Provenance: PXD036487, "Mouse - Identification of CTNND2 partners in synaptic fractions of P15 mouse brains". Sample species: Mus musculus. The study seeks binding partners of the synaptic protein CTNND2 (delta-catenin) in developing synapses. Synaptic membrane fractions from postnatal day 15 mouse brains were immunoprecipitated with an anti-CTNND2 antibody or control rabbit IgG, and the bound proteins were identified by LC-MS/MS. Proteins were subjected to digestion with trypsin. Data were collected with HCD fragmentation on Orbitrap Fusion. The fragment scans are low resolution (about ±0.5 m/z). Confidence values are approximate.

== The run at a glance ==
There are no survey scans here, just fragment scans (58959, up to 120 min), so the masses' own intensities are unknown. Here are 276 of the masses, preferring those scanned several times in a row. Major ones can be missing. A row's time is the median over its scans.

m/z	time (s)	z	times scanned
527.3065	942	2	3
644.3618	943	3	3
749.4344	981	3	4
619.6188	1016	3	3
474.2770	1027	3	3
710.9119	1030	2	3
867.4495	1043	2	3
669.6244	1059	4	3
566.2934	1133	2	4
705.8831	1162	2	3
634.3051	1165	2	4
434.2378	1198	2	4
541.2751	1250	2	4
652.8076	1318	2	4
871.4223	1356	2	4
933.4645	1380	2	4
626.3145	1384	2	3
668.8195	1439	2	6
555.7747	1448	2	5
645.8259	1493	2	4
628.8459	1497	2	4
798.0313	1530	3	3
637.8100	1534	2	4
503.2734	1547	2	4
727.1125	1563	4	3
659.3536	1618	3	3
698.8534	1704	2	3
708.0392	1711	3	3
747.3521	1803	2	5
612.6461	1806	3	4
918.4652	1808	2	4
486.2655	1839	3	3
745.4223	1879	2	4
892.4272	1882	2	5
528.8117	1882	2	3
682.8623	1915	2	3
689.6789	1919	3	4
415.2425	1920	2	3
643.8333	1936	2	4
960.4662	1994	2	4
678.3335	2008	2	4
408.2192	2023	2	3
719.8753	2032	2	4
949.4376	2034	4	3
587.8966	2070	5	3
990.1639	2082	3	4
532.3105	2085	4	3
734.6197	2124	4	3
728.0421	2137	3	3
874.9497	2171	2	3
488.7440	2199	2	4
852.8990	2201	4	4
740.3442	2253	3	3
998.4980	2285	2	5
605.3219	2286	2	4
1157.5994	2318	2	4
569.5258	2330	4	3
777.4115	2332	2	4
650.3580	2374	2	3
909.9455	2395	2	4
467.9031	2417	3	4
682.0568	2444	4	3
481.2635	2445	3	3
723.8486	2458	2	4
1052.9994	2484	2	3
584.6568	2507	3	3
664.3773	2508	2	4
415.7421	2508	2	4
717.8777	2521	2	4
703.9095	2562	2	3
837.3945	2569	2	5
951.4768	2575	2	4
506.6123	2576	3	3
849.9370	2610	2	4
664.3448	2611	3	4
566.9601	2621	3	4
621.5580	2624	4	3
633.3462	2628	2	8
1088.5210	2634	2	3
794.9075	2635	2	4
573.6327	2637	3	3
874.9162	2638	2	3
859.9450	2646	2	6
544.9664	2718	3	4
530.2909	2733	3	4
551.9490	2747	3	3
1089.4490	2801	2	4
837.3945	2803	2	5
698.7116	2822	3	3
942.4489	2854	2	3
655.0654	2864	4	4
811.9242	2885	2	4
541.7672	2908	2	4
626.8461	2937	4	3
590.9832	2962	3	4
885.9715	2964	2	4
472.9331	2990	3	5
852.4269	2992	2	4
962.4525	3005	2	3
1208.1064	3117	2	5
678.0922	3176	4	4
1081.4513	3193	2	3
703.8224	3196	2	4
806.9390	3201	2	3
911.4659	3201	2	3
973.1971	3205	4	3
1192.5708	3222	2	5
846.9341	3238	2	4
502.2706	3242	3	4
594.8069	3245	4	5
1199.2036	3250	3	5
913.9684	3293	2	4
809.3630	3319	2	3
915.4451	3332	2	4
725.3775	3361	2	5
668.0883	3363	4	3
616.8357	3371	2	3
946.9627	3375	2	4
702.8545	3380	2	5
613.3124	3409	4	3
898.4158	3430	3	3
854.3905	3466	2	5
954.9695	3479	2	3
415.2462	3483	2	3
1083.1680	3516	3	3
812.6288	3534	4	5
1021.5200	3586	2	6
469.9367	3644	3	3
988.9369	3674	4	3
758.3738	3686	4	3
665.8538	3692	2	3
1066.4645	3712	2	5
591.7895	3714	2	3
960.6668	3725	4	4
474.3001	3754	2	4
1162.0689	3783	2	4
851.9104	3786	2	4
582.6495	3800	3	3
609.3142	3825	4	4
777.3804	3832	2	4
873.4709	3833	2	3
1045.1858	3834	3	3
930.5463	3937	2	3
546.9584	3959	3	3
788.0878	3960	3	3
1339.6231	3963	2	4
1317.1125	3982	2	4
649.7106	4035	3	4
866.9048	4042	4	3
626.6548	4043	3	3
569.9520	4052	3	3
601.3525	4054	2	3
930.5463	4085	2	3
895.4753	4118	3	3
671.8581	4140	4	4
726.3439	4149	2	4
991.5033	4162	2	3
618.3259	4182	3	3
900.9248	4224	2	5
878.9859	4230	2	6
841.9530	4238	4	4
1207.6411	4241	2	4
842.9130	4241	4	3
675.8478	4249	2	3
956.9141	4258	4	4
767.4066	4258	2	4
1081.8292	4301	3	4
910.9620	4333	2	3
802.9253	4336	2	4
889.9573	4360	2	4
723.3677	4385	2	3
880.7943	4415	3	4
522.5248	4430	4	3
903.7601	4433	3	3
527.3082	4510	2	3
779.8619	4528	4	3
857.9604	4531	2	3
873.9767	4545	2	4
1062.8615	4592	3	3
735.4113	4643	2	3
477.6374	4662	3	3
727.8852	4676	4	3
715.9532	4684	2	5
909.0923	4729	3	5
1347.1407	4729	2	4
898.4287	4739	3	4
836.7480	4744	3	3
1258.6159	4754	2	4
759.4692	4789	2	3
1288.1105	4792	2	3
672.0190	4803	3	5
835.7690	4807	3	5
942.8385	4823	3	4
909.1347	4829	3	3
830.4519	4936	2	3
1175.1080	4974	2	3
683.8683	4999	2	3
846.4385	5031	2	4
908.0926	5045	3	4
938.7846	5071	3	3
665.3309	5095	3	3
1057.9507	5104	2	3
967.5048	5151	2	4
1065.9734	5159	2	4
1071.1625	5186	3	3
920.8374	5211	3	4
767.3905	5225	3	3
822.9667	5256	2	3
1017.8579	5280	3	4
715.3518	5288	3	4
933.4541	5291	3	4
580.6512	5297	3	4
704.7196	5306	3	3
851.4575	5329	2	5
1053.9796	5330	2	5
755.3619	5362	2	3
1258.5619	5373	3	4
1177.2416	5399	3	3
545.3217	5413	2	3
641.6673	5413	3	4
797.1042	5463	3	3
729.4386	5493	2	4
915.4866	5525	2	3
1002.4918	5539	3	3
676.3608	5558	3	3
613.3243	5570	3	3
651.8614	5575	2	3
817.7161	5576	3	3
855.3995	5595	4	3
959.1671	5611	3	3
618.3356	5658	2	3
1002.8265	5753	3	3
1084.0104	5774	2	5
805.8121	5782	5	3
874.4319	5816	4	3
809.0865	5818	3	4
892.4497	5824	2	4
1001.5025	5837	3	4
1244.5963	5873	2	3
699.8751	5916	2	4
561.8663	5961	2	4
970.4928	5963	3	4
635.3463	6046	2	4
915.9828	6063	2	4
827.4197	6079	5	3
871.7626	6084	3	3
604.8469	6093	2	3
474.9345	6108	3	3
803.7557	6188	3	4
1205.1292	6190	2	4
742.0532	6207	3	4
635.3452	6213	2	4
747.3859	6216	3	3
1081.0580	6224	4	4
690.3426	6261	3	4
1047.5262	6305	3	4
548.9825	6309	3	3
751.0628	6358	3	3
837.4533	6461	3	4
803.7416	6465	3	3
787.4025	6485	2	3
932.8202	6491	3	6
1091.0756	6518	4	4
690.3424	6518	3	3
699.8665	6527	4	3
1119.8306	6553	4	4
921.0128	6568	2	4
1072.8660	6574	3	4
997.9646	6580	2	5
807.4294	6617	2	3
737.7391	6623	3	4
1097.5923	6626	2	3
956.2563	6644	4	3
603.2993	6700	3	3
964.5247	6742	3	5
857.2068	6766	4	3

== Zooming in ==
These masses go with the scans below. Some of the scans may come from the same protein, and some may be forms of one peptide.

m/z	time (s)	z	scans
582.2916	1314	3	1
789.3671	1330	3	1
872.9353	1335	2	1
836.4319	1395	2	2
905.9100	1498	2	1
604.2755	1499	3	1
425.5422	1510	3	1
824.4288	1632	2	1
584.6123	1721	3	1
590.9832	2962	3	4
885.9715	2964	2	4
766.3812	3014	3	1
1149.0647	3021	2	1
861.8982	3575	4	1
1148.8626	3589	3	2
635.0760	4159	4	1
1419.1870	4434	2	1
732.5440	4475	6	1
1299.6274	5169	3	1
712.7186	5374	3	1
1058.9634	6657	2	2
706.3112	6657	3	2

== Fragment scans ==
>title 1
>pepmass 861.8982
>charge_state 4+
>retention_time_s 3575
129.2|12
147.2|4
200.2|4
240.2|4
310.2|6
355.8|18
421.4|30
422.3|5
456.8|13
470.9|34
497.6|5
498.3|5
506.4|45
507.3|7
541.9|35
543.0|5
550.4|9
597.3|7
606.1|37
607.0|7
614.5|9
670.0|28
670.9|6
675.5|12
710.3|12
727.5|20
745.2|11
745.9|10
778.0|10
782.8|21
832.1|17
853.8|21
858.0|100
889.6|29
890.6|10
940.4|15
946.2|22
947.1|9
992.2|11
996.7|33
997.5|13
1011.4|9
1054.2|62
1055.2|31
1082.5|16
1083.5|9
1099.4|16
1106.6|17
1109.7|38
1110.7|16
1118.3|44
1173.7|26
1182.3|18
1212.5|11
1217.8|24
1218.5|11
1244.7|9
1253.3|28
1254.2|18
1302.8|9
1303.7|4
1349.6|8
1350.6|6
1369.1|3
Candidate: KEDAEHMVAAQQDTLDAEIHIETENQGMYK (99%)
Source protein: Brefeldin A-inhibited guanine nucleotide-exchange protein 2 (Arfgef2, A2A5R2)
Ion assignments:
- 1054.2: y_18++
- 506.4: b_9++
- 1118.3: y_19++
- 606.1: b_11++
- 541.9: b_10++
- 470.9: b_8++
- 996.7: y_17++
- 421.4: b_7++
- 889.6: y_15++
- 670.0: b_12++
- 1253.3: y_22++
- 1173.7: b_21++
- 1217.8: y_21++
- 946.2: y_16++
- 727.5: b_13++
- 355.8: b_6++
- 1182.3: y_20++
- 1106.6: y_29+++
- 832.1: y_14++
- 1082.5: b_10+
- 1099.4: y_9+
- 940.4: b_8+
- 675.5: y_11++
- 710.3: b_6+
- 1212.5: y_10+
- 992.2: b_18++
- 745.2: b_20+++
- 745.9: y_19+++
- 778.0: b_14++
- 1083.5: b_10+ 13C
- 1011.4: b_9+
- 550.4: y_9++
- 1302.8: y_23++
- 1349.6: y_11+
- 310.2: y_2+
- 1350.6: y_11+ 13C
- 498.3: y_4+
- 147.2: y_1+
- 240.2: b_2-H2O+

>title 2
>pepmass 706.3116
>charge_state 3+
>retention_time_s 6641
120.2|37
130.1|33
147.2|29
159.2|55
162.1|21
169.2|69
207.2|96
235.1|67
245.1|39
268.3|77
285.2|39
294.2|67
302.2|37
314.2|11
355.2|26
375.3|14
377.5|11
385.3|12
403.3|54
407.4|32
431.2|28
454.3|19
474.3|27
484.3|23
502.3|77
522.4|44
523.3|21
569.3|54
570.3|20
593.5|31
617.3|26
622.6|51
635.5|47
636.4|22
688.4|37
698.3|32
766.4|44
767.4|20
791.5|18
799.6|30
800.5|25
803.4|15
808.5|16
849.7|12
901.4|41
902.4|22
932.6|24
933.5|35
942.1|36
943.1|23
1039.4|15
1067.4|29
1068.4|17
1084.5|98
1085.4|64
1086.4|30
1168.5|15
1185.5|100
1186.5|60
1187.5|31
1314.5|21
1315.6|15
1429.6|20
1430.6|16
Candidate: unidentified

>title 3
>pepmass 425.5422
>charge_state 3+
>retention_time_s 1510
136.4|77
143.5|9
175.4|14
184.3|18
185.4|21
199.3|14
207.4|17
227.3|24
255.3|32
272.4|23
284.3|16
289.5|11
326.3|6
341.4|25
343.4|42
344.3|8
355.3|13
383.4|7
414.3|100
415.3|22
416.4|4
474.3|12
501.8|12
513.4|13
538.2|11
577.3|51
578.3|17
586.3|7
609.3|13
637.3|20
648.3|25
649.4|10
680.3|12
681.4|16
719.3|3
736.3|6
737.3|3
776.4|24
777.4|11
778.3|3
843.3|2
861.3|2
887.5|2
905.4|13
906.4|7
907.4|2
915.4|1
Candidate: GGSAPEGAAYAAPR (99%)
Source protein: Catenin delta-2 (Ctnnd2, O35927)
Ion assignments:
- 414.3: y_4+
- 136.4: imm(Y)
- 577.3: y_5+
- 343.4: y_3+
- 255.3: b_4-H2O+ or y_2-NH3+
- 648.3: y_6+
- 776.4: y_8+
- 272.4: y_2+
- 415.3: y_4+ 13C
- 578.3: y_5+ 13C
- 175.4: y_1+
- 905.4: y_9+
- 609.3: y_13++ or b_8-H2O+
- 501.8: y_10++
- 680.3: b_9-H2O+
- 538.2: b_7-H2O+
- 289.5: y_5++
- 777.4: y_8+ 13C
- 649.4: y_6+ 13C
- 906.4: y_9+ 13C
- 326.3: y_3-NH3+
- 719.3: y_7+
- 861.3: b_10+

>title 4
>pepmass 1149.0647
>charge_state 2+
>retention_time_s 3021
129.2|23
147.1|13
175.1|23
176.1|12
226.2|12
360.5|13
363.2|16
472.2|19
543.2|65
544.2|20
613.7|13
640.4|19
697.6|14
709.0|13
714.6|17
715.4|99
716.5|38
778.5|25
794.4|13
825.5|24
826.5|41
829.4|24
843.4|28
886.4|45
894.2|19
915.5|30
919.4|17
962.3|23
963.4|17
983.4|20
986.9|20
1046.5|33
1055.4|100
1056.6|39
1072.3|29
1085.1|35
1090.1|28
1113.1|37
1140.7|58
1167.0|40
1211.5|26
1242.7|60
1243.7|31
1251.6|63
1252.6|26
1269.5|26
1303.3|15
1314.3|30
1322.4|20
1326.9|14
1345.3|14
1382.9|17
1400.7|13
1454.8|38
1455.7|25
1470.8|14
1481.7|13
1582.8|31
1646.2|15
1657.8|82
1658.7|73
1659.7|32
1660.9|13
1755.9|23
Candidate: KQSGAAPFGAMPVPDQPPSASEK (99%)
Source protein: Catenin delta-2 (Ctnnd2, O35927)
Ion assignments:
- 1055.4: y_10+
- 715.4: y_7+
- 1657.8: y_16+
- 1658.7: y_16+ 13C
- 543.2: b_6+
- 1251.6: y_12+
- 1242.7: b_13+
- 826.5: b_9-H2O+
- 1056.6: y_10+ 13C
- 716.5: y_7+ 13C
- 1454.8: b_15+
- 1085.1: y_22++
- 1046.5: b_11+
- 1582.8: b_16+
- 1243.7: b_13+ 13C
- 915.5: b_10+
- 843.4: y_8+
- 1252.6: y_12+ 13C
- 1455.7: b_15+ 13C
- 825.5: y_8-H2O+
- 829.4: y_16++
- 544.2: b_6+ 13C
- 640.4: b_7+
- 472.2: b_5+
- 363.2: y_3+
- 147.1: y_1+

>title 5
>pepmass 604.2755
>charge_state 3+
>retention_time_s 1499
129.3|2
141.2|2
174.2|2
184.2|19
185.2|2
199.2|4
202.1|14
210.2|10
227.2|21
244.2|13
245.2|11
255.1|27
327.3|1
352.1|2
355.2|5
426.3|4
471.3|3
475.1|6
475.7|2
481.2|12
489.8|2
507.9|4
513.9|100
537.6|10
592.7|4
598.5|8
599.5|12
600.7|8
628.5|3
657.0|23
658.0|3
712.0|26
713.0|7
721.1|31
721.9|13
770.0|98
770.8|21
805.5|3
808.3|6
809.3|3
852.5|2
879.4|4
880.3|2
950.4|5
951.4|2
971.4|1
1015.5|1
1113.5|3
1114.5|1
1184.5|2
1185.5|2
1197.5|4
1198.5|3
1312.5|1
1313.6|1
Relative to scan 3, this peptide measures about 536.20 Da heavier. Shifted by that mass: scan 3's y_2+ to 808.3 (y_7+ here), y_3+ to 879.4 (y_8+ here), y_4+ to 950.4 (y_9+ here), y_5+ to 1113.5 (y_10+ here), y_6+ to 1184.5 (y_11+ here).
Candidate: GGSAPEGAAYAAPRGSS(+79.97)PK (80%); alternatively GGSAPEGAAYAAPRGS(+79.97)SPK (20%)
The site of the modification is ambiguous.
Source protein: Catenin delta-2 (Ctnnd2, O35927)
Ion assignments (first sequence):
- 513.9: y_15+++
- 770.0: y_15++
- 721.1: y_15-H3PO4++ or y_14++
- 255.1: b_4-H2O+
- 657.0: y_13++
- 227.2: y_2-NH3+
- 184.2: b_3-H2O+
- 202.1: b_3+
- 244.2: y_2+
- 537.6: y_16+++
- 598.5: p-H2O+++
- 808.3: y_7+
- 950.4: y_9+
- 592.7: y_11++
- 879.4: y_8+
- 805.5: y_16++
- 1113.5: y_10+
- 471.3: a_6+
- 628.5: y_12++
- 809.3: y_7+ 13C
- 174.2: a_3+
- 951.4: y_9+ 13C
- 1184.5: y_11+
- 880.3: y_8+ 13C
- 1185.5: y_11+ 13C
- 852.5: y_9-H3PO4+
- 1114.5: y_10+ 13C
- 1312.5: y_13+
- 1015.5: y_10-H3PO4+

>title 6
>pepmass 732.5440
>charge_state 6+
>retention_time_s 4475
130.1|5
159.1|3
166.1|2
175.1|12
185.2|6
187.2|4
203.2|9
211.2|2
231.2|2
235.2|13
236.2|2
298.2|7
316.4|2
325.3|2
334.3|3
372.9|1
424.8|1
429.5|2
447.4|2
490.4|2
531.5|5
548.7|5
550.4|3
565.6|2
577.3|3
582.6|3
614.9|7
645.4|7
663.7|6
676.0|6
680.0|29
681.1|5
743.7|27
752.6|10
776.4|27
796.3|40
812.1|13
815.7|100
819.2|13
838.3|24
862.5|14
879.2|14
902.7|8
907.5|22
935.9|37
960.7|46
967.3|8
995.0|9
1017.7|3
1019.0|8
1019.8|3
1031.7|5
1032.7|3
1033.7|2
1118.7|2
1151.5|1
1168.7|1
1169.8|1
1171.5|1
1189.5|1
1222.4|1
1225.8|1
Candidate: TTIPHVLLTWRPAGMEEEVSDRHLDVDLDRQSLSSIDR picked at isotope +3 (90%)
Source protein: Brefeldin A-inhibited guanine nucleotide-exchange protein 2 (Arfgef2, A2A5R2)
Ion assignments:
- 776.4: y_20+++
- 838.3: b_15++
- 862.5: y_22+++
- 819.2: y_21+++
- 175.1: y_1+
- 752.6: y_13++
- 203.2: b_2+
- 967.3: b_17++
- 902.7: b_16++
- 645.4: y_11++
- 298.2: b_3-H2O+
- 185.2: b_2-H2O+
- 531.5: y_9++
- 1031.7: b_18++
- 577.3: y_5+
- 159.1: imm(W)
- 550.4: b_5+

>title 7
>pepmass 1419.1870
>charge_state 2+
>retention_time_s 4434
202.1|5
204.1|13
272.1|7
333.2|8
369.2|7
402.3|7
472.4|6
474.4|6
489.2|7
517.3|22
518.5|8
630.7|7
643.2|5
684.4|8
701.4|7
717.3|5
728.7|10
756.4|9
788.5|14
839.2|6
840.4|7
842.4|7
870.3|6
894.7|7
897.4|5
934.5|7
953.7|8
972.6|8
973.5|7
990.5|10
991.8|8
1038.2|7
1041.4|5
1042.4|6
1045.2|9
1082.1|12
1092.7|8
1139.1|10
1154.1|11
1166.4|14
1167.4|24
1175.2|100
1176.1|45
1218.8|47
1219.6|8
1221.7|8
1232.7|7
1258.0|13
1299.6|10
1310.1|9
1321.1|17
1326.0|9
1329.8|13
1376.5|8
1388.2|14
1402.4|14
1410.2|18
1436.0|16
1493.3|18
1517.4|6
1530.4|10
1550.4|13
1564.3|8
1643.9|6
Candidate: NSSLSPGLNTSNGDGSETETTSAILASVK (90%)
Source protein: Catenin delta-2 (Ctnnd2, O35927)
Ion assignments:
- 1175.2: y_24++
- 1218.8: y_25++
- 517.3: y_5+
- 1410.2: p-H2O++
- 788.5: y_8+
- 990.5: y_10+
- 756.4: b_8+
- 333.2: y_3+
- 684.4: y_7-NH3+
- 972.6: y_10-H2O+
- 402.3: b_4+
- 842.4: a_9+
- 701.4: y_7+
- 489.2: b_5+
- 272.1: b_3-NH3+
- 472.4: b_5-NH3+
- 870.3: b_9+
- 1041.4: b_11-NH3+
- 202.1: b_2+
- 643.2: b_7+

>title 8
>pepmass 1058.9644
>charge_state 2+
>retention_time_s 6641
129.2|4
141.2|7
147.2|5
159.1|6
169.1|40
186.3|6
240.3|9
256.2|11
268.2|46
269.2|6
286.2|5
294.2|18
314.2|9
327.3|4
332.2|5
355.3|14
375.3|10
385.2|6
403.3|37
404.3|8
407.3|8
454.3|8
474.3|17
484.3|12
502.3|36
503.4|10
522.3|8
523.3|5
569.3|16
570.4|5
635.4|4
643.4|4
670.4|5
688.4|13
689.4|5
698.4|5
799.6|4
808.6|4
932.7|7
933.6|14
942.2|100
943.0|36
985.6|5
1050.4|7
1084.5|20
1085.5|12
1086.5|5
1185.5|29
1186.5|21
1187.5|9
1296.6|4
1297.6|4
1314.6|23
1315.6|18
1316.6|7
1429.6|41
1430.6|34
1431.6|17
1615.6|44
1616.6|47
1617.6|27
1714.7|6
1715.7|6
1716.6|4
Candidate: no confident match

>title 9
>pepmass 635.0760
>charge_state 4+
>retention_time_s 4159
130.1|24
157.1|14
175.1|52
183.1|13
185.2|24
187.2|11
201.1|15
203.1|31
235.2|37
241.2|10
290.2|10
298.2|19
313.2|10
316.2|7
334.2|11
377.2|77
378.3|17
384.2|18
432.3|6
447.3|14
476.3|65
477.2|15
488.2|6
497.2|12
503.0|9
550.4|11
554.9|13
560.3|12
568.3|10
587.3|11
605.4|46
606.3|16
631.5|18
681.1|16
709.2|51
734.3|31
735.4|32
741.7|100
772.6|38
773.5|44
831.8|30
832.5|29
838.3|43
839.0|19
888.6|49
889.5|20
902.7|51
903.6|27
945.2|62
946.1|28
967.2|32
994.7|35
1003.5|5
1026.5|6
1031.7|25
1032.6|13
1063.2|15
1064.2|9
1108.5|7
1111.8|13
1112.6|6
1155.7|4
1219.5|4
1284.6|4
Candidate: TTIPHVLLTWRPAGMEEEVSDR (99%)
Source protein: Brefeldin A-inhibited guanine nucleotide-exchange protein 2 (Arfgef2, A2A5R2)
Ion assignments:
- 741.7: y_19+++
- 377.2: y_3+
- 476.3: y_4+
- 945.2: y_16++
- 175.1: y_1+
- 902.7: b_16++
- 709.2: y_18+++
- 888.6: y_15++
- 605.4: y_5+
- 838.3: b_15++
- 772.6: b_14++
- 994.7: y_17++
- 967.2: b_17++
- 203.1: b_2+
- 734.3: y_6+
- 831.8: y_14++
- 1031.7: b_18++
- 185.2: b_2-H2O+
- 298.2: b_3-H2O+
- 631.5: b_6-H2O+
- 378.3: y_3+ 13C
- 606.3: y_5+ 13C
- 477.2: y_4+ 13C
- 1063.2: y_18++
- 157.1: y_1-H2O+
- 1111.8: y_19++
- 587.3: y_5-H2O+
- 550.4: b_5+
- 290.2: y_2+
- 316.2: b_3+
- 432.3: y_7++
- 1219.5: y_11+

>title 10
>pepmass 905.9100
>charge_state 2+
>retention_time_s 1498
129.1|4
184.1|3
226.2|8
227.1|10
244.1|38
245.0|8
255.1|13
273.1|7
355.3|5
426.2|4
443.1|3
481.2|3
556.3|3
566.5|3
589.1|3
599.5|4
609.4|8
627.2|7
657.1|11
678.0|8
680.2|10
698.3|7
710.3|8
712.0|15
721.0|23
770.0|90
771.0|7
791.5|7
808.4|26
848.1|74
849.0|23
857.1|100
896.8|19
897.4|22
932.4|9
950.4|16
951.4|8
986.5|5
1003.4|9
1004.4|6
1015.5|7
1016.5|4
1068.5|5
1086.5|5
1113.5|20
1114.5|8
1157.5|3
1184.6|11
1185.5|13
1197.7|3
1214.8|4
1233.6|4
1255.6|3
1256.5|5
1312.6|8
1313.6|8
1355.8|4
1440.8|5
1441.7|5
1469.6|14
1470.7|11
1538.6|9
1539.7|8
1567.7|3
Compared with scan 3, this peptide measures about 536.20 Da heavier. Moved by the same mass: that scan's y_2+ to 808.4 (y_7+ here), y_4+ to 950.4 (y_9+ here), y_5+ to 1113.5 (y_10+ here), y_6+ to 1184.6 (y_11+ here), y_7+ to 1255.6 (y_12+ here).
Candidate: GGSAPEGAAYAAPRGSS(+79.97)PK (90%); alternatively GGSAPEGAAYAAPRGS(+79.97)SPK (5%)
The site of the modification is ambiguous.
Source protein: Catenin delta-2 (Ctnnd2, O35927)
Ion assignments (first sequence):
- 857.1: p-H3PO4++
- 770.0: y_15++
- 244.1: y_2+
- 808.4: y_7+
- 721.0: y_15-H3PO4++
- 1113.5: y_10+
- 896.8: p-H2O++
- 950.4: y_9+
- 1469.6: b_17-H3PO4+
- 255.1: b_4-H2O+
- 657.1: y_13++
- 1470.7: b_17-H3PO4+ 13C
- 1184.6: y_11+
- 227.1: y_2-NH3+
- 680.2: b_9-H2O+
- 1003.4: b_12+
- 932.4: b_11+
- 1538.6: y_15+
- 609.4: b_8-H2O+
- 1114.5: y_10+ 13C
- 710.3: y_7-H3PO4+
- 1312.6: y_13+
- 1539.7: y_15+ 13C
- 951.4: y_9+ 13C
- 1313.6: b_15+
- 226.2: y_2-H2O+
- 627.2: b_8+
- 273.1: b_4+
- 698.3: b_9+
- 1015.5: y_10-H3PO4+
- 1004.4: b_12+ 13C
- 1256.5: b_14+
- 1440.8: y_15-H3PO4+
- 1086.5: y_11-H3PO4+
- 1214.8: y_13-H3PO4+
- 1016.5: y_10-H3PO4+ 13C
- 129.1: y_1-H2O+
- 1157.5: y_12-H3PO4+
- 184.1: b_3-H2O+
- 556.3: b_7+
- 1255.6: y_12+
- 1567.7: b_17+

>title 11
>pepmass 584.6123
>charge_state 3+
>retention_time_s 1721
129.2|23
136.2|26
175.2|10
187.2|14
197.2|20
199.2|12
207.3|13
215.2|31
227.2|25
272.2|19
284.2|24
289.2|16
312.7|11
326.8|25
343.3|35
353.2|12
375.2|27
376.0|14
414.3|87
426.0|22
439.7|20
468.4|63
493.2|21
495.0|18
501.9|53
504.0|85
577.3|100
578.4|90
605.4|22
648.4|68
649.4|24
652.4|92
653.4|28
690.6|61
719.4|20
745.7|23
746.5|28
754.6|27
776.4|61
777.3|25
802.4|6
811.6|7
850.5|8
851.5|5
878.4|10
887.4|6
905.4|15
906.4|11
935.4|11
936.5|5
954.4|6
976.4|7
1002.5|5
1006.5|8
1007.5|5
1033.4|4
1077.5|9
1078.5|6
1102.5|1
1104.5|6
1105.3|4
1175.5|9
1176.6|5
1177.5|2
Relative to scan 3, the neutral mass is about 477.21 Da heavier. Shared peaks include scan 3's y_4+, y_5+, y_5++, y_6+, y_7+, y_8+, y_9+ and y_10++.
Candidate: LQRGGS(+79.97)APEGAAYAAPR (90%)
Source protein: Catenin delta-2 (Ctnnd2, O35927)
Ion assignments:
- 577.3: y_5+
- 652.4: b_7-H3PO4+
- 414.3: y_4+
- 504.0: b_11-H3PO4++
- 648.4: y_6+
- 468.4: b_10-H3PO4++
- 776.4: y_8+
- 501.9: y_10++
- 343.3: y_3+
- 653.4: b_7-H3PO4+ 13C
- 375.2: b_8-H3PO4++
- 136.2: imm(Y)
- 326.8: b_7-H3PO4++
- 777.3: y_8+ 13C
- 439.7: b_9-H3PO4++
- 719.4: y_7+
- 272.2: y_2+
- 289.2: y_5++
- 905.4: y_9+
- 906.4: y_9+ 13C
- 935.4: b_10-H3PO4+
- 878.4: b_9-H3PO4+
- 175.2: y_1+
- 1175.5: b_12+
- 1077.5: b_12-H3PO4+
- 1006.5: b_11-H3PO4+
- 976.4: b_9+
- 1104.5: b_11+
- 887.4: y_9-H2O+
- 1078.5: b_12-H3PO4+ 13C
- 1176.6: b_12+ 13C
- 936.5: b_10-H3PO4+ 13C
- 1002.5: y_10+
- 1007.5: b_11-H3PO4+ 13C
- 1033.4: b_10+
- 1105.3: b_11+ 13C

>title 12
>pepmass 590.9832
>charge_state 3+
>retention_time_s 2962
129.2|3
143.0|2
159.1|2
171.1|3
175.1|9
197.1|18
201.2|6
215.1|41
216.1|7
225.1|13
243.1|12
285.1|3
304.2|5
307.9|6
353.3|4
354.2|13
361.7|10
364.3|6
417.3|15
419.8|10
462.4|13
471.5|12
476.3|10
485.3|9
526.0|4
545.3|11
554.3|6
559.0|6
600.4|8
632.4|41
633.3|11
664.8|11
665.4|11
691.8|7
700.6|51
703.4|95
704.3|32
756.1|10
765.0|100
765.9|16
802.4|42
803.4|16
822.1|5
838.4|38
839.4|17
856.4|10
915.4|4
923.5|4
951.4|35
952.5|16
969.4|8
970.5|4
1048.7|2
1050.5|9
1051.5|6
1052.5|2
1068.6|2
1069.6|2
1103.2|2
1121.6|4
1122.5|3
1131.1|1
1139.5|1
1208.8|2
Candidate: ELEAERQIVASQLER (99%)
Source protein: Catenin delta-2 (Ctnnd2, O35927)
Ion assignments:
- 765.0: y_13++
- 703.4: y_6+
- 700.6: y_12++
- 802.4: y_7+
- 632.4: y_5+
- 215.1: a_2+
- 704.3: y_6+ 13C
- 803.4: y_7+ 13C
- 417.3: y_3+
- 354.2: b_3-H2O+
- 225.1: b_2-H2O+
- 243.1: b_2+
- 633.3: y_5+ 13C
- 664.8: y_11++
- 545.3: y_4+
- 756.1: y_13-H2O++
- 476.3: b_8-H2O++
- 856.4: b_7+
- 419.8: b_7-H2O++
- 1050.5: b_9-H2O+
- 175.1: y_1+
- 485.3: b_8++
- 600.4: y_10++
- 969.4: b_8+
- 554.3: b_5-H2O+
- 1051.5: b_9-H2O+ 13C
- 304.2: y_2+
- 915.4: y_8+
- 970.5: b_8+ 13C
- 1121.6: b_10-H2O+
- 1068.6: b_9+
- 1139.5: b_10+

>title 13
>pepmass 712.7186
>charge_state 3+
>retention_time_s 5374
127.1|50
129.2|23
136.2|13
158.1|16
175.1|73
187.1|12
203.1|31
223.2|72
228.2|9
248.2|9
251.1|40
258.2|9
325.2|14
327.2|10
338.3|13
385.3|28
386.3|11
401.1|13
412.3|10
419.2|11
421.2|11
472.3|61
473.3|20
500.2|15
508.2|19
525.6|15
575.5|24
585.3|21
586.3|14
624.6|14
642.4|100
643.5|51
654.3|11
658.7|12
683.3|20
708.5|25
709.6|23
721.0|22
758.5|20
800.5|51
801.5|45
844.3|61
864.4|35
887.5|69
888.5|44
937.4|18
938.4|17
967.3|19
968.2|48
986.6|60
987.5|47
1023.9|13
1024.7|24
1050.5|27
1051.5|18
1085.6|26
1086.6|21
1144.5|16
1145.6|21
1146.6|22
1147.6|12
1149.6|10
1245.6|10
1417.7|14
Candidate: SYSTSSPINIVVSSAGLSPIR picked at isotope +1 (99%)
Source protein: Catenin delta-2 (Ctnnd2, O35927)
Ion assignments:
- 642.4: y_6+
- 175.1: y_1+
- 223.2: a_2+
- 887.5: y_9+
- 472.3: y_4+
- 986.6: y_10+
- 643.5: y_6+ 13C
- 800.5: y_8+
- 987.5: y_10+ 13C
- 888.5: y_9+ 13C
- 251.1: b_2+
- 385.3: y_3+
- 1050.5: b_10+
- 1085.6: y_11+
- 575.5: b_11++
- 1024.7: y_20++
- 585.3: y_5+
- 1086.6: y_11+ 13C
- 473.3: y_4+ 13C
- 508.2: b_5-H2O+
- 1051.5: b_10+ 13C
- 937.4: b_9+
- 158.1: y_1-NH3+
- 136.2: imm(Y)
- 421.2: b_4-H2O+
- 386.3: y_3+ 13C
- 1149.6: b_11+

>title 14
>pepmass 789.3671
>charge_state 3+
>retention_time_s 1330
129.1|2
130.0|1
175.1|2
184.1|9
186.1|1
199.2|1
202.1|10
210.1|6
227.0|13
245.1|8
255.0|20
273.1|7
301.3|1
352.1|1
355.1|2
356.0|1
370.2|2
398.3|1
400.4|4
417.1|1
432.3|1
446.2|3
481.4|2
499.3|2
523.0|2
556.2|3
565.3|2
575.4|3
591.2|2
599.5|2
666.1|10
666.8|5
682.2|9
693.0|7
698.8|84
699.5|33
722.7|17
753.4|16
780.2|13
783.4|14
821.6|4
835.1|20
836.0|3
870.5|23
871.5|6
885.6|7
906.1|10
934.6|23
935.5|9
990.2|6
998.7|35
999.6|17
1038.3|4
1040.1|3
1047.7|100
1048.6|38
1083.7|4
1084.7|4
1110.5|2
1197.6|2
Candidate: GGSAPEGAAYAAPRGSS(+79.97)PKQSPSR (70%); alternatively GGSAPEGAAYAAPRGS(+79.97)SPKQSPSR (15%); alternatively GGSAPEGAAYAAPRGSSPKQS(+79.97)PSR (10%)
The site of the modification is ambiguous.
Source protein: Catenin delta-2 (Ctnnd2, O35927)
Ion assignments (first sequence):
- 1047.7: y_20++ or b_23-H3PO4++
- 698.8: y_20+++ or b_23-H3PO4+++
- 998.7: y_20-H3PO4++ or y_19++
- 934.6: y_18++
- 870.5: y_16++
- 255.0: b_4-H2O+
- 835.1: y_15++
- 722.7: y_21+++
- 753.4: y_14++
- 783.4: p-H2O+++
- 906.1: y_17++
- 202.1: b_3+
- 184.1: b_3-H2O+
- 682.2: y_12++
- 273.1: b_4+
- 885.6: y_18-H3PO4++
- 400.4: y_7++
- 821.6: y_16-H3PO4++
- 446.2: y_4+
- 175.1: y_1+
- 370.2: b_5+
- 499.3: b_6+

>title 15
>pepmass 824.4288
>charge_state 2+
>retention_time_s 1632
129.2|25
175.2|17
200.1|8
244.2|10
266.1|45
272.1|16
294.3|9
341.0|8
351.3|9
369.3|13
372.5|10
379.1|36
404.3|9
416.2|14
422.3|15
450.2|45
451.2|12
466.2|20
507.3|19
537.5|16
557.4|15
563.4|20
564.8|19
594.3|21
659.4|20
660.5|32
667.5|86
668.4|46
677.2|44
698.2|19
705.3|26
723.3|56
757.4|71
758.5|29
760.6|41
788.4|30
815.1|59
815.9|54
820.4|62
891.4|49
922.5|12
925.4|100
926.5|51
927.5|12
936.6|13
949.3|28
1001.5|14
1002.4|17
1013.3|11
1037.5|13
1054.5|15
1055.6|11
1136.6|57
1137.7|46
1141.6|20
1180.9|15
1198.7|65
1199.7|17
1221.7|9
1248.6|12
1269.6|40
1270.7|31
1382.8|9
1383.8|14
Candidate: AGHLAGSEPAPPPPPPR (90%)
Source protein: Catenin delta-2 (Ctnnd2, O35927)
Ion assignments:
- 925.4: y_9+
- 757.4: y_7+
- 1198.7: y_12+
- 820.4: b_9+
- 815.1: p-H2O++
- 723.3: b_8+
- 926.5: y_9+ 13C
- 891.4: b_10+
- 450.2: b_5+
- 266.1: b_3+
- 760.6: y_15++
- 1269.6: y_13+
- 379.1: b_4+
- 660.5: y_6+
- 1270.7: y_13+ 13C
- 758.5: y_7+ 13C
- 705.3: b_8-H2O+
- 594.3: b_7+
- 1141.6: y_11+
- 563.4: y_5+
- 466.2: y_4+
- 507.3: b_6+
- 1199.7: y_12+ 13C
- 175.2: y_1+
- 272.1: y_2+
- 1054.5: y_10+
- 1037.5: y_10-NH3+
- 369.3: y_3+
- 451.2: b_5+ 13C
- 1055.6: y_10+ 13C
- 1382.8: y_14+
- 351.3: a_4+ or y_3-H2O+

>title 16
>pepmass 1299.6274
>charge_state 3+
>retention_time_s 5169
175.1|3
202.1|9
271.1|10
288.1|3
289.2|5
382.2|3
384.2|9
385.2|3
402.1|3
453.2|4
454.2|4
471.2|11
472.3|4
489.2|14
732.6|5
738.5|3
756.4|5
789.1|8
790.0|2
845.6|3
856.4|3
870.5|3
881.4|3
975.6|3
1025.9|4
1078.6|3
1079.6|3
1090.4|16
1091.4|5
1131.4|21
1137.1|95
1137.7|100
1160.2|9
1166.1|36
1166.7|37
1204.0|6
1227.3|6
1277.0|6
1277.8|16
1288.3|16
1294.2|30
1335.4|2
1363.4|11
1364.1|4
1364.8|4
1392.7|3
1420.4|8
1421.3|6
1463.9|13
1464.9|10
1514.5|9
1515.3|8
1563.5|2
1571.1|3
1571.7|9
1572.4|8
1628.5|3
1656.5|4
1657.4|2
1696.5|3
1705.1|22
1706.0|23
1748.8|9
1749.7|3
Against scan 7, the neutral mass is about 1059.50 Da heavier. The peaks in common include scan 7's b_2+, b_4+, b_5+, b_8+ and b_9+. Shifted by that mass, divided by the ion's charge: that scan's y_3+ to 1392.7 (y_11+ here), y_24++ to 1705.1 (y_32++ here), y_25++ to 1748.8 (y_33++ here).
Candidate: NSSLSPGLNTSNGDGSETETTSAILASVKEQELQFER (99%)
Source protein: Catenin delta-2 (Ctnnd2, O35927)
Ion assignments:
- 1137.1: y_32+++
- 1166.1: y_33+++
- 1705.1: y_32++
- 1090.4: y_19++
- 489.2: b_5+
- 1463.9: y_27++ or y_12+
- 1363.4: y_25++
- 471.2: b_5-H2O+
- 271.1: b_3-H2O+
- 1514.5: y_28++
- 1748.8: y_33++
- 1571.7: y_29++
- 384.2: b_4-H2O+
- 202.1: b_2+
- 789.1: y_13++
- 1420.4: y_26++
- 289.2: b_3+
- 756.4: b_8+
- 732.6: y_12++
- 472.3: b_5-H2O+ 13C
- 1656.5: y_31++
- 402.1: b_4+
- 175.1: y_1+
- 845.6: y_14++
- 870.5: b_9+
- 738.5: b_8-H2O+
- 1392.7: y_11+
- 1078.6: y_8+

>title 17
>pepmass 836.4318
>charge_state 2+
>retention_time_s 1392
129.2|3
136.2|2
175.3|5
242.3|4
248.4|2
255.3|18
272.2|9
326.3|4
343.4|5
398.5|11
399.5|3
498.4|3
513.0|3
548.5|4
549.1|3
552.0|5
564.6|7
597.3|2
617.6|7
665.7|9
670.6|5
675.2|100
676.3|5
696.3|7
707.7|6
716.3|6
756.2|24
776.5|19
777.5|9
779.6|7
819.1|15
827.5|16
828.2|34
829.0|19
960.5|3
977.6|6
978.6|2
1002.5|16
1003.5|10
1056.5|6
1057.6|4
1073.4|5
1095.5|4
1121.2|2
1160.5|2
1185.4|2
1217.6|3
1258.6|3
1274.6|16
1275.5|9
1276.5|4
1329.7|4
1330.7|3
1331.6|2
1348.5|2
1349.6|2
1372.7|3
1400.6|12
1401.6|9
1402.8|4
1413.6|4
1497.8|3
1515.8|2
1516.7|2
Against scan 11, this peptide measures about 79.97 Da lighter. Shared peaks include scan 11's y_1+, y_2+, y_3+, y_8+ and y_10+. Shifted by that mass: scan 11's b_12+ to 1095.5.
Candidate: LQRGGSAPEGAAYAAPR (99%)
Source protein: Catenin delta-2 (Ctnnd2, O35927)
Ion assignments:
- 776.5: y_8+
- 255.3: y_2-NH3+
- 1002.5: y_10+
- 1274.6: y_14+
- 827.5: p-H2O++
- 1400.6: b_15+
- 398.5: b_3+
- 1003.5: y_10+ 13C
- 272.2: y_2+
- 1275.5: y_14+ 13C
- 1401.6: b_15+ 13C
- 665.7: b_14++
- 777.5: y_8+ 13C
- 1056.5: y_11-NH3+
- 175.3: y_1+
- 343.4: y_3+
- 1073.4: y_11+
- 1329.7: b_14+
- 242.3: b_2+
- 326.3: y_3-NH3+
- 1095.5: b_12+
- 1057.6: y_11-NH3+ 13C
- 1330.7: b_14+ 13C
- 1217.6: y_13+
- 1372.7: a_15+
- 1258.6: b_13+
- 399.5: b_3+ 13C
- 1497.8: b_16+
- 136.2: imm(Y)
- 1160.5: y_12+

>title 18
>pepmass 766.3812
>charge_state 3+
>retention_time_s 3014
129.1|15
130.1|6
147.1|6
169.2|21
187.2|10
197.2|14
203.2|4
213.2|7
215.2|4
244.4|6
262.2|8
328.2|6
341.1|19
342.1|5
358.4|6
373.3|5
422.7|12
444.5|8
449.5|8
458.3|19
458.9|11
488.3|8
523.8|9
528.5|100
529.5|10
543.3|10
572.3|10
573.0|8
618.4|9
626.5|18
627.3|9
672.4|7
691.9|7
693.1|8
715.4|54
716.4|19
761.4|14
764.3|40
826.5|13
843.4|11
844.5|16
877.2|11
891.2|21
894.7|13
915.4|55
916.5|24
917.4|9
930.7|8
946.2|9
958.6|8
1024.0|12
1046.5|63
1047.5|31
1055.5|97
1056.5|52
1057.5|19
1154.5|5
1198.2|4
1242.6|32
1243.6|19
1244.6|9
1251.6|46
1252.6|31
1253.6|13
Same neutral mass as scan 4, at another charge and at about the same time. Shared peaks include scan 4's b_10+, b_11+, b_13+, y_1+, y_7+, y_8+, y_10+ and y_12+.
Candidate: KQSGAAPFGAMPVPDQPPSASEK (99%)
Source protein: Catenin delta-2 (Ctnnd2, O35927)
Ion assignments:
- 528.5: y_10++
- 1055.5: y_10+
- 1046.5: b_11+
- 915.4: b_10+
- 715.4: y_7+
- 1056.5: y_10+ 13C
- 1251.6: y_12+
- 1242.6: b_13+
- 1047.5: b_11+ 13C
- 1252.6: y_12+ 13C
- 916.5: b_10+ 13C
- 458.3: b_10++
- 1243.6: b_13+ 13C
- 716.4: y_7+ 13C
- 626.5: y_12++
- 844.5: b_9+
- 129.1: y_1-H2O+ or b_2++
- 826.5: b_9-H2O+ or y_8-NH3+
- 843.4: y_8+
- 543.3: b_6+
- 572.3: b_12++
- 618.4: y_6+
- 523.8: b_11++
- 958.6: y_9+
- 691.9: y_13++
- 358.4: y_7++
- 147.1: y_1+
- 1154.5: y_11+
- 373.3: a_4+

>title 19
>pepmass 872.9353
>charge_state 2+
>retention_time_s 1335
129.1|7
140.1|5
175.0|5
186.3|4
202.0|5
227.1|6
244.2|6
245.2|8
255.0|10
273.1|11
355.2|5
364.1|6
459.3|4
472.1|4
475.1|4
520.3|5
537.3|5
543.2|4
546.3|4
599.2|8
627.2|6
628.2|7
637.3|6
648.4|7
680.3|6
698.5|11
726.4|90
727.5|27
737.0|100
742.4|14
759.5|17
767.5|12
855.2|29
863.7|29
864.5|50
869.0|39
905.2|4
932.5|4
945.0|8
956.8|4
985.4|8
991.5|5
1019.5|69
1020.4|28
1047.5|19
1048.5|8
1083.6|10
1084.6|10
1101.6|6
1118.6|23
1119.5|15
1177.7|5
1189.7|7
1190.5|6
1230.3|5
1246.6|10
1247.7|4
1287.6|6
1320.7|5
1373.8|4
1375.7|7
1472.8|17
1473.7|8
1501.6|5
Against scan 10, the neutral mass is about 65.95 Da lighter. The peaks in common include that scan's b_4+, b_9+, b_11+ and y_2+. Moved by the same mass: that scan's b_17+ to 1501.6, y_7+ to 742.4, y_10+ to 1047.5, y_11+ to 1118.6, y_12+ to 1189.7.
Candidate: GGSAPEGAAYAAPR(+14.02)GSSPK (85%)
Source protein: Catenin delta-2 (Ctnnd2, O35927)
Ion assignments:
- 737.0: y_15++
- 863.7: p-H2O++
- 1118.6: y_11+
- 1047.5: y_10+
- 1472.8: y_15+
- 1119.5: y_11+ 13C
- 742.4: y_7+
- 698.5: b_9+
- 273.1: b_4+
- 1246.6: y_13+
- 255.0: b_4-H2O+
- 1473.7: y_15+ 13C
- 1048.5: y_10+ 13C
- 985.4: b_12-H2O+
- 245.2: a_4+
- 599.2: a_8+
- 129.1: y_1-H2O+
- 1189.7: y_12+
- 1375.7: y_14+
- 680.3: b_9-H2O+
- 244.2: y_2+
- 227.1: y_2-NH3+
- 1190.5: y_12+ 13C
- 1101.6: y_11-NH3+
- 1501.6: b_17+
- 202.0: b_3+
- 1247.7: y_13+ 13C
- 932.5: b_11+
- 475.1: y_5+

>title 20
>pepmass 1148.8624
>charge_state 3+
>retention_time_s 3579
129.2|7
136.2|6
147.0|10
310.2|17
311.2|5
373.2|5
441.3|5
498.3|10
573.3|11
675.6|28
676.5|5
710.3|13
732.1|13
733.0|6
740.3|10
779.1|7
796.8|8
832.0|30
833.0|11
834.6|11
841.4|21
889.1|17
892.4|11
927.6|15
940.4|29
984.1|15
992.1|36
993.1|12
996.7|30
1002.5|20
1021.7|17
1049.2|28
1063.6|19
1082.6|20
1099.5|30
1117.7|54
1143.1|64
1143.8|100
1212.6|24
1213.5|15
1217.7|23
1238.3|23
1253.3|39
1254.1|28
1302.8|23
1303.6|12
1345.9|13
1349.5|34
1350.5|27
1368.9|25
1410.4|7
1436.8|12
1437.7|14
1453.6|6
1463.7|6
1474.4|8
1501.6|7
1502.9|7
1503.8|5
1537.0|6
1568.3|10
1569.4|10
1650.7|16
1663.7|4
The same neutral mass as scan 1, at another charge and at about the same time. The peaks in common include scan 1's y_10+, y_11+, y_11++, y_14++, y_17++, y_21++, y_22++ and y_23++.
Candidate: KEDAEHMVAAQQDTLDAEIHIETENQGMYK (99%)
Source protein: Brefeldin A-inhibited guanine nucleotide-exchange protein 2 (Arfgef2, A2A5R2)
Ion assignments:
- 1143.1: p-H2O+++
- 1253.3: y_22++
- 992.1: b_18++
- 1349.5: y_11+
- 832.0: y_14++
- 1099.5: y_9+
- 996.7: y_17++
- 940.4: b_8+
- 675.6: y_11++
- 1350.5: y_11+ 13C
- 1212.6: y_10+
- 1302.8: y_23++
- 1238.3: b_22++
- 1217.7: y_21++
- 841.4: b_7+
- 1002.5: b_27+++
- 1082.6: b_10+
- 1063.6: y_28+++
- 310.2: y_2+
- 1213.5: y_10+ 13C
- 927.6: b_17++
- 710.3: b_6+
- 732.1: y_12++
- 1436.8: y_25++
- 892.4: b_16++
- 834.6: b_15++
- 573.3: b_5+
- 740.3: y_6+
- 498.3: y_4+
- 147.0: y_1+
- 1568.3: b_28++
- 1474.4: b_26++
- 129.2: y_1-H2O+
- 1410.4: b_25++
- 1502.9: b_27++
- 1501.6: y_26++
- 1537.0: y_27++
- 1453.6: b_13+
- 136.2: imm(Y)
- 441.3: y_3+
- 373.2: b_3+

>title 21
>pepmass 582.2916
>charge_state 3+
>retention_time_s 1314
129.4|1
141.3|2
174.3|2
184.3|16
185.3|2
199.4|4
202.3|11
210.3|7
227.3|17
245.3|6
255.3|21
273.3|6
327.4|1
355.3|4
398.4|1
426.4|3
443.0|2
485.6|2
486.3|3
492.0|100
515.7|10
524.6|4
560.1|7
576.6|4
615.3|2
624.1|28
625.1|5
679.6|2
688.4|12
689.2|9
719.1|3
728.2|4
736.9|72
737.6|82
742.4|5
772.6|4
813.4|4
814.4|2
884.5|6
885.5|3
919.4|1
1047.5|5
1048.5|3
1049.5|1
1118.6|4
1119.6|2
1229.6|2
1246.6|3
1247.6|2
Candidate: no peptide assigned

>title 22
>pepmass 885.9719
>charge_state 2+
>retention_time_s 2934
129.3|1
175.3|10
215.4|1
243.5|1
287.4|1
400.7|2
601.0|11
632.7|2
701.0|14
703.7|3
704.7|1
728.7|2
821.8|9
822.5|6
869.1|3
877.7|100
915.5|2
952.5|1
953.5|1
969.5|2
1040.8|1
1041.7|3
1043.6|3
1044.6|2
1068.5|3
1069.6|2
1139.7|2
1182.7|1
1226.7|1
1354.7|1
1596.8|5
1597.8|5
Same neutral mass as scan 12, at another charge and at about the same time. Recurring here: that scan's b_8+, b_9+, b_10+, y_1+ and y_8+.
Candidate: ELEAERQIVASQLER (99%)
Source protein: Catenin delta-2 (Ctnnd2, O35927)
Ion assignments:
- 175.3: y_1+
- 821.8: y_14++
- 1597.8: b_14+ 13C
- 1596.8: b_14+
- 1043.6: y_9+
- 1068.5: b_9+
- 915.5: y_8+
- 1044.6: y_9+ 13C
- 1139.7: b_10+
- 969.5: b_8+
- 1069.6: b_9+ 13C
- 1354.7: b_12+
- 1226.7: b_11+

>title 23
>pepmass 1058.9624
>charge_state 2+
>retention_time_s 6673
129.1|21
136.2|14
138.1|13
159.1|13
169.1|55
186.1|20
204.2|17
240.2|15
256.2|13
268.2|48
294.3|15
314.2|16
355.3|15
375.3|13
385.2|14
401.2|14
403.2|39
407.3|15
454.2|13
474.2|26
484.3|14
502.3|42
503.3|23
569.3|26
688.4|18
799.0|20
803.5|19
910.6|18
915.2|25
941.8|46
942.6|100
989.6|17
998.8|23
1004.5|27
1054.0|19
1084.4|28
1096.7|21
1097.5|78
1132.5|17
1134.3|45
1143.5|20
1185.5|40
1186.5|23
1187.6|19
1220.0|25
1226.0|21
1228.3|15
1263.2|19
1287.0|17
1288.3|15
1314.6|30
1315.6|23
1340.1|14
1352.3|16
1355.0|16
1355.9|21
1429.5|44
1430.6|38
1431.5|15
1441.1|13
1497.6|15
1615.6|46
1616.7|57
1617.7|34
Candidate: FSPAVWDETCNCM(+15.99)LD(-18.01)IFK (35%)
Source protein: Brefeldin A-inhibited guanine nucleotide-exchange protein 2 (Arfgef2, A2A5R2), if the peptide is right
Ion assignments:
- 1616.7: y_13+ 13C
- 941.8: y_16++
- 1615.6: y_13+
- 1429.5: y_12+
- 502.3: b_5+
- 1185.5: y_10+
- 403.2: b_4+
- 1430.6: y_12+ 13C
- 1314.6: y_11+
- 1084.4: y_9+
- 474.2: a_5+
- 1186.5: y_10+ 13C
- 1315.6: y_11+ 13C
- 129.1: y_1-H2O+
- 803.5: b_7+
- 688.4: b_6+
- 314.2: b_3-H2O+
- 294.3: y_2+
- 407.3: y_3+
- 385.2: b_4-H2O+
- 484.3: b_5-H2O+
- 159.1: imm(W)

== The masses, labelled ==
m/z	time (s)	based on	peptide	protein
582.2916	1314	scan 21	no label	-
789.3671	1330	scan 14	GGSAPEGAAYAAPRGSS(+79.97)PKQSPSR (site uncertain)	Ctnnd2
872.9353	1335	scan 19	GGSAPEGAAYAAPR(+14.02)GSSPK	Ctnnd2
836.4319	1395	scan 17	LQRGGSAPEGAAYAAPR	Ctnnd2
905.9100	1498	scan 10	GGSAPEGAAYAAPRGSS(+79.97)PK (site uncertain)	Ctnnd2
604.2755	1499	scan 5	GGSAPEGAAYAAPRGSS(+79.97)PK (site uncertain)	Ctnnd2
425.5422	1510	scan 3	GGSAPEGAAYAAPR	Ctnnd2
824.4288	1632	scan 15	AGHLAGSEPAPPPPPPR	Ctnnd2
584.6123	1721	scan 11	LQRGGS(+79.97)APEGAAYAAPR	Ctnnd2
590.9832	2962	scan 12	ELEAERQIVASQLER	Ctnnd2
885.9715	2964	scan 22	ELEAERQIVASQLER	Ctnnd2
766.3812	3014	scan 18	KQSGAAPFGAMPVPDQPPSASEK	Ctnnd2
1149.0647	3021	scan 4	KQSGAAPFGAMPVPDQPPSASEK	Ctnnd2
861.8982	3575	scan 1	KEDAEHMVAAQQDTLDAEIHIETENQGMYK	Arfgef2
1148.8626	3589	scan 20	KEDAEHMVAAQQDTLDAEIHIETENQGMYK	Arfgef2
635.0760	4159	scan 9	TTIPHVLLTWRPAGMEEEVSDR	Arfgef2
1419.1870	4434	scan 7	NSSLSPGLNTSNGDGSETETTSAILASVK	Ctnnd2
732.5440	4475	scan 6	TTIPHVLLTWRPAGMEEEVSDRHLDVDLDRQSLSSIDR picked at isotope +3	Arfgef2
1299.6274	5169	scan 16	NSSLSPGLNTSNGDGSETETTSAILASVKEQELQFER	Ctnnd2
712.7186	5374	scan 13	SYSTSSPINIVVSSAGLSPIR picked at isotope +1	Ctnnd2
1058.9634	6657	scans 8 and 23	FSPAVWDETCNCM(+15.99)LD(-18.01)IFK (only a guess)	Arfgef2, if the peptide is right
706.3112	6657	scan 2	no label	-

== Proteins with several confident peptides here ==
- Scans 1, 6, 9 and 20: 3 peptides of Brefeldin A-inhibited guanine nucleotide-exchange protein 2 (Arfgef2, A2A5R2). These scans cover residues 1487-1524 and 1582-1611 of its 1792 residues. Scan 23 may belong here too.
- Scans 3, 4, 5, 7, 10, 11, 12, 13, 14, 15, 16, 17, 18, 19 and 22: 10 peptides of Catenin delta-2 (Ctnnd2, O35927). These scans cover residues 5-64, 68-82, 210-226, 277-303 and 307-327 of its 1247 residues.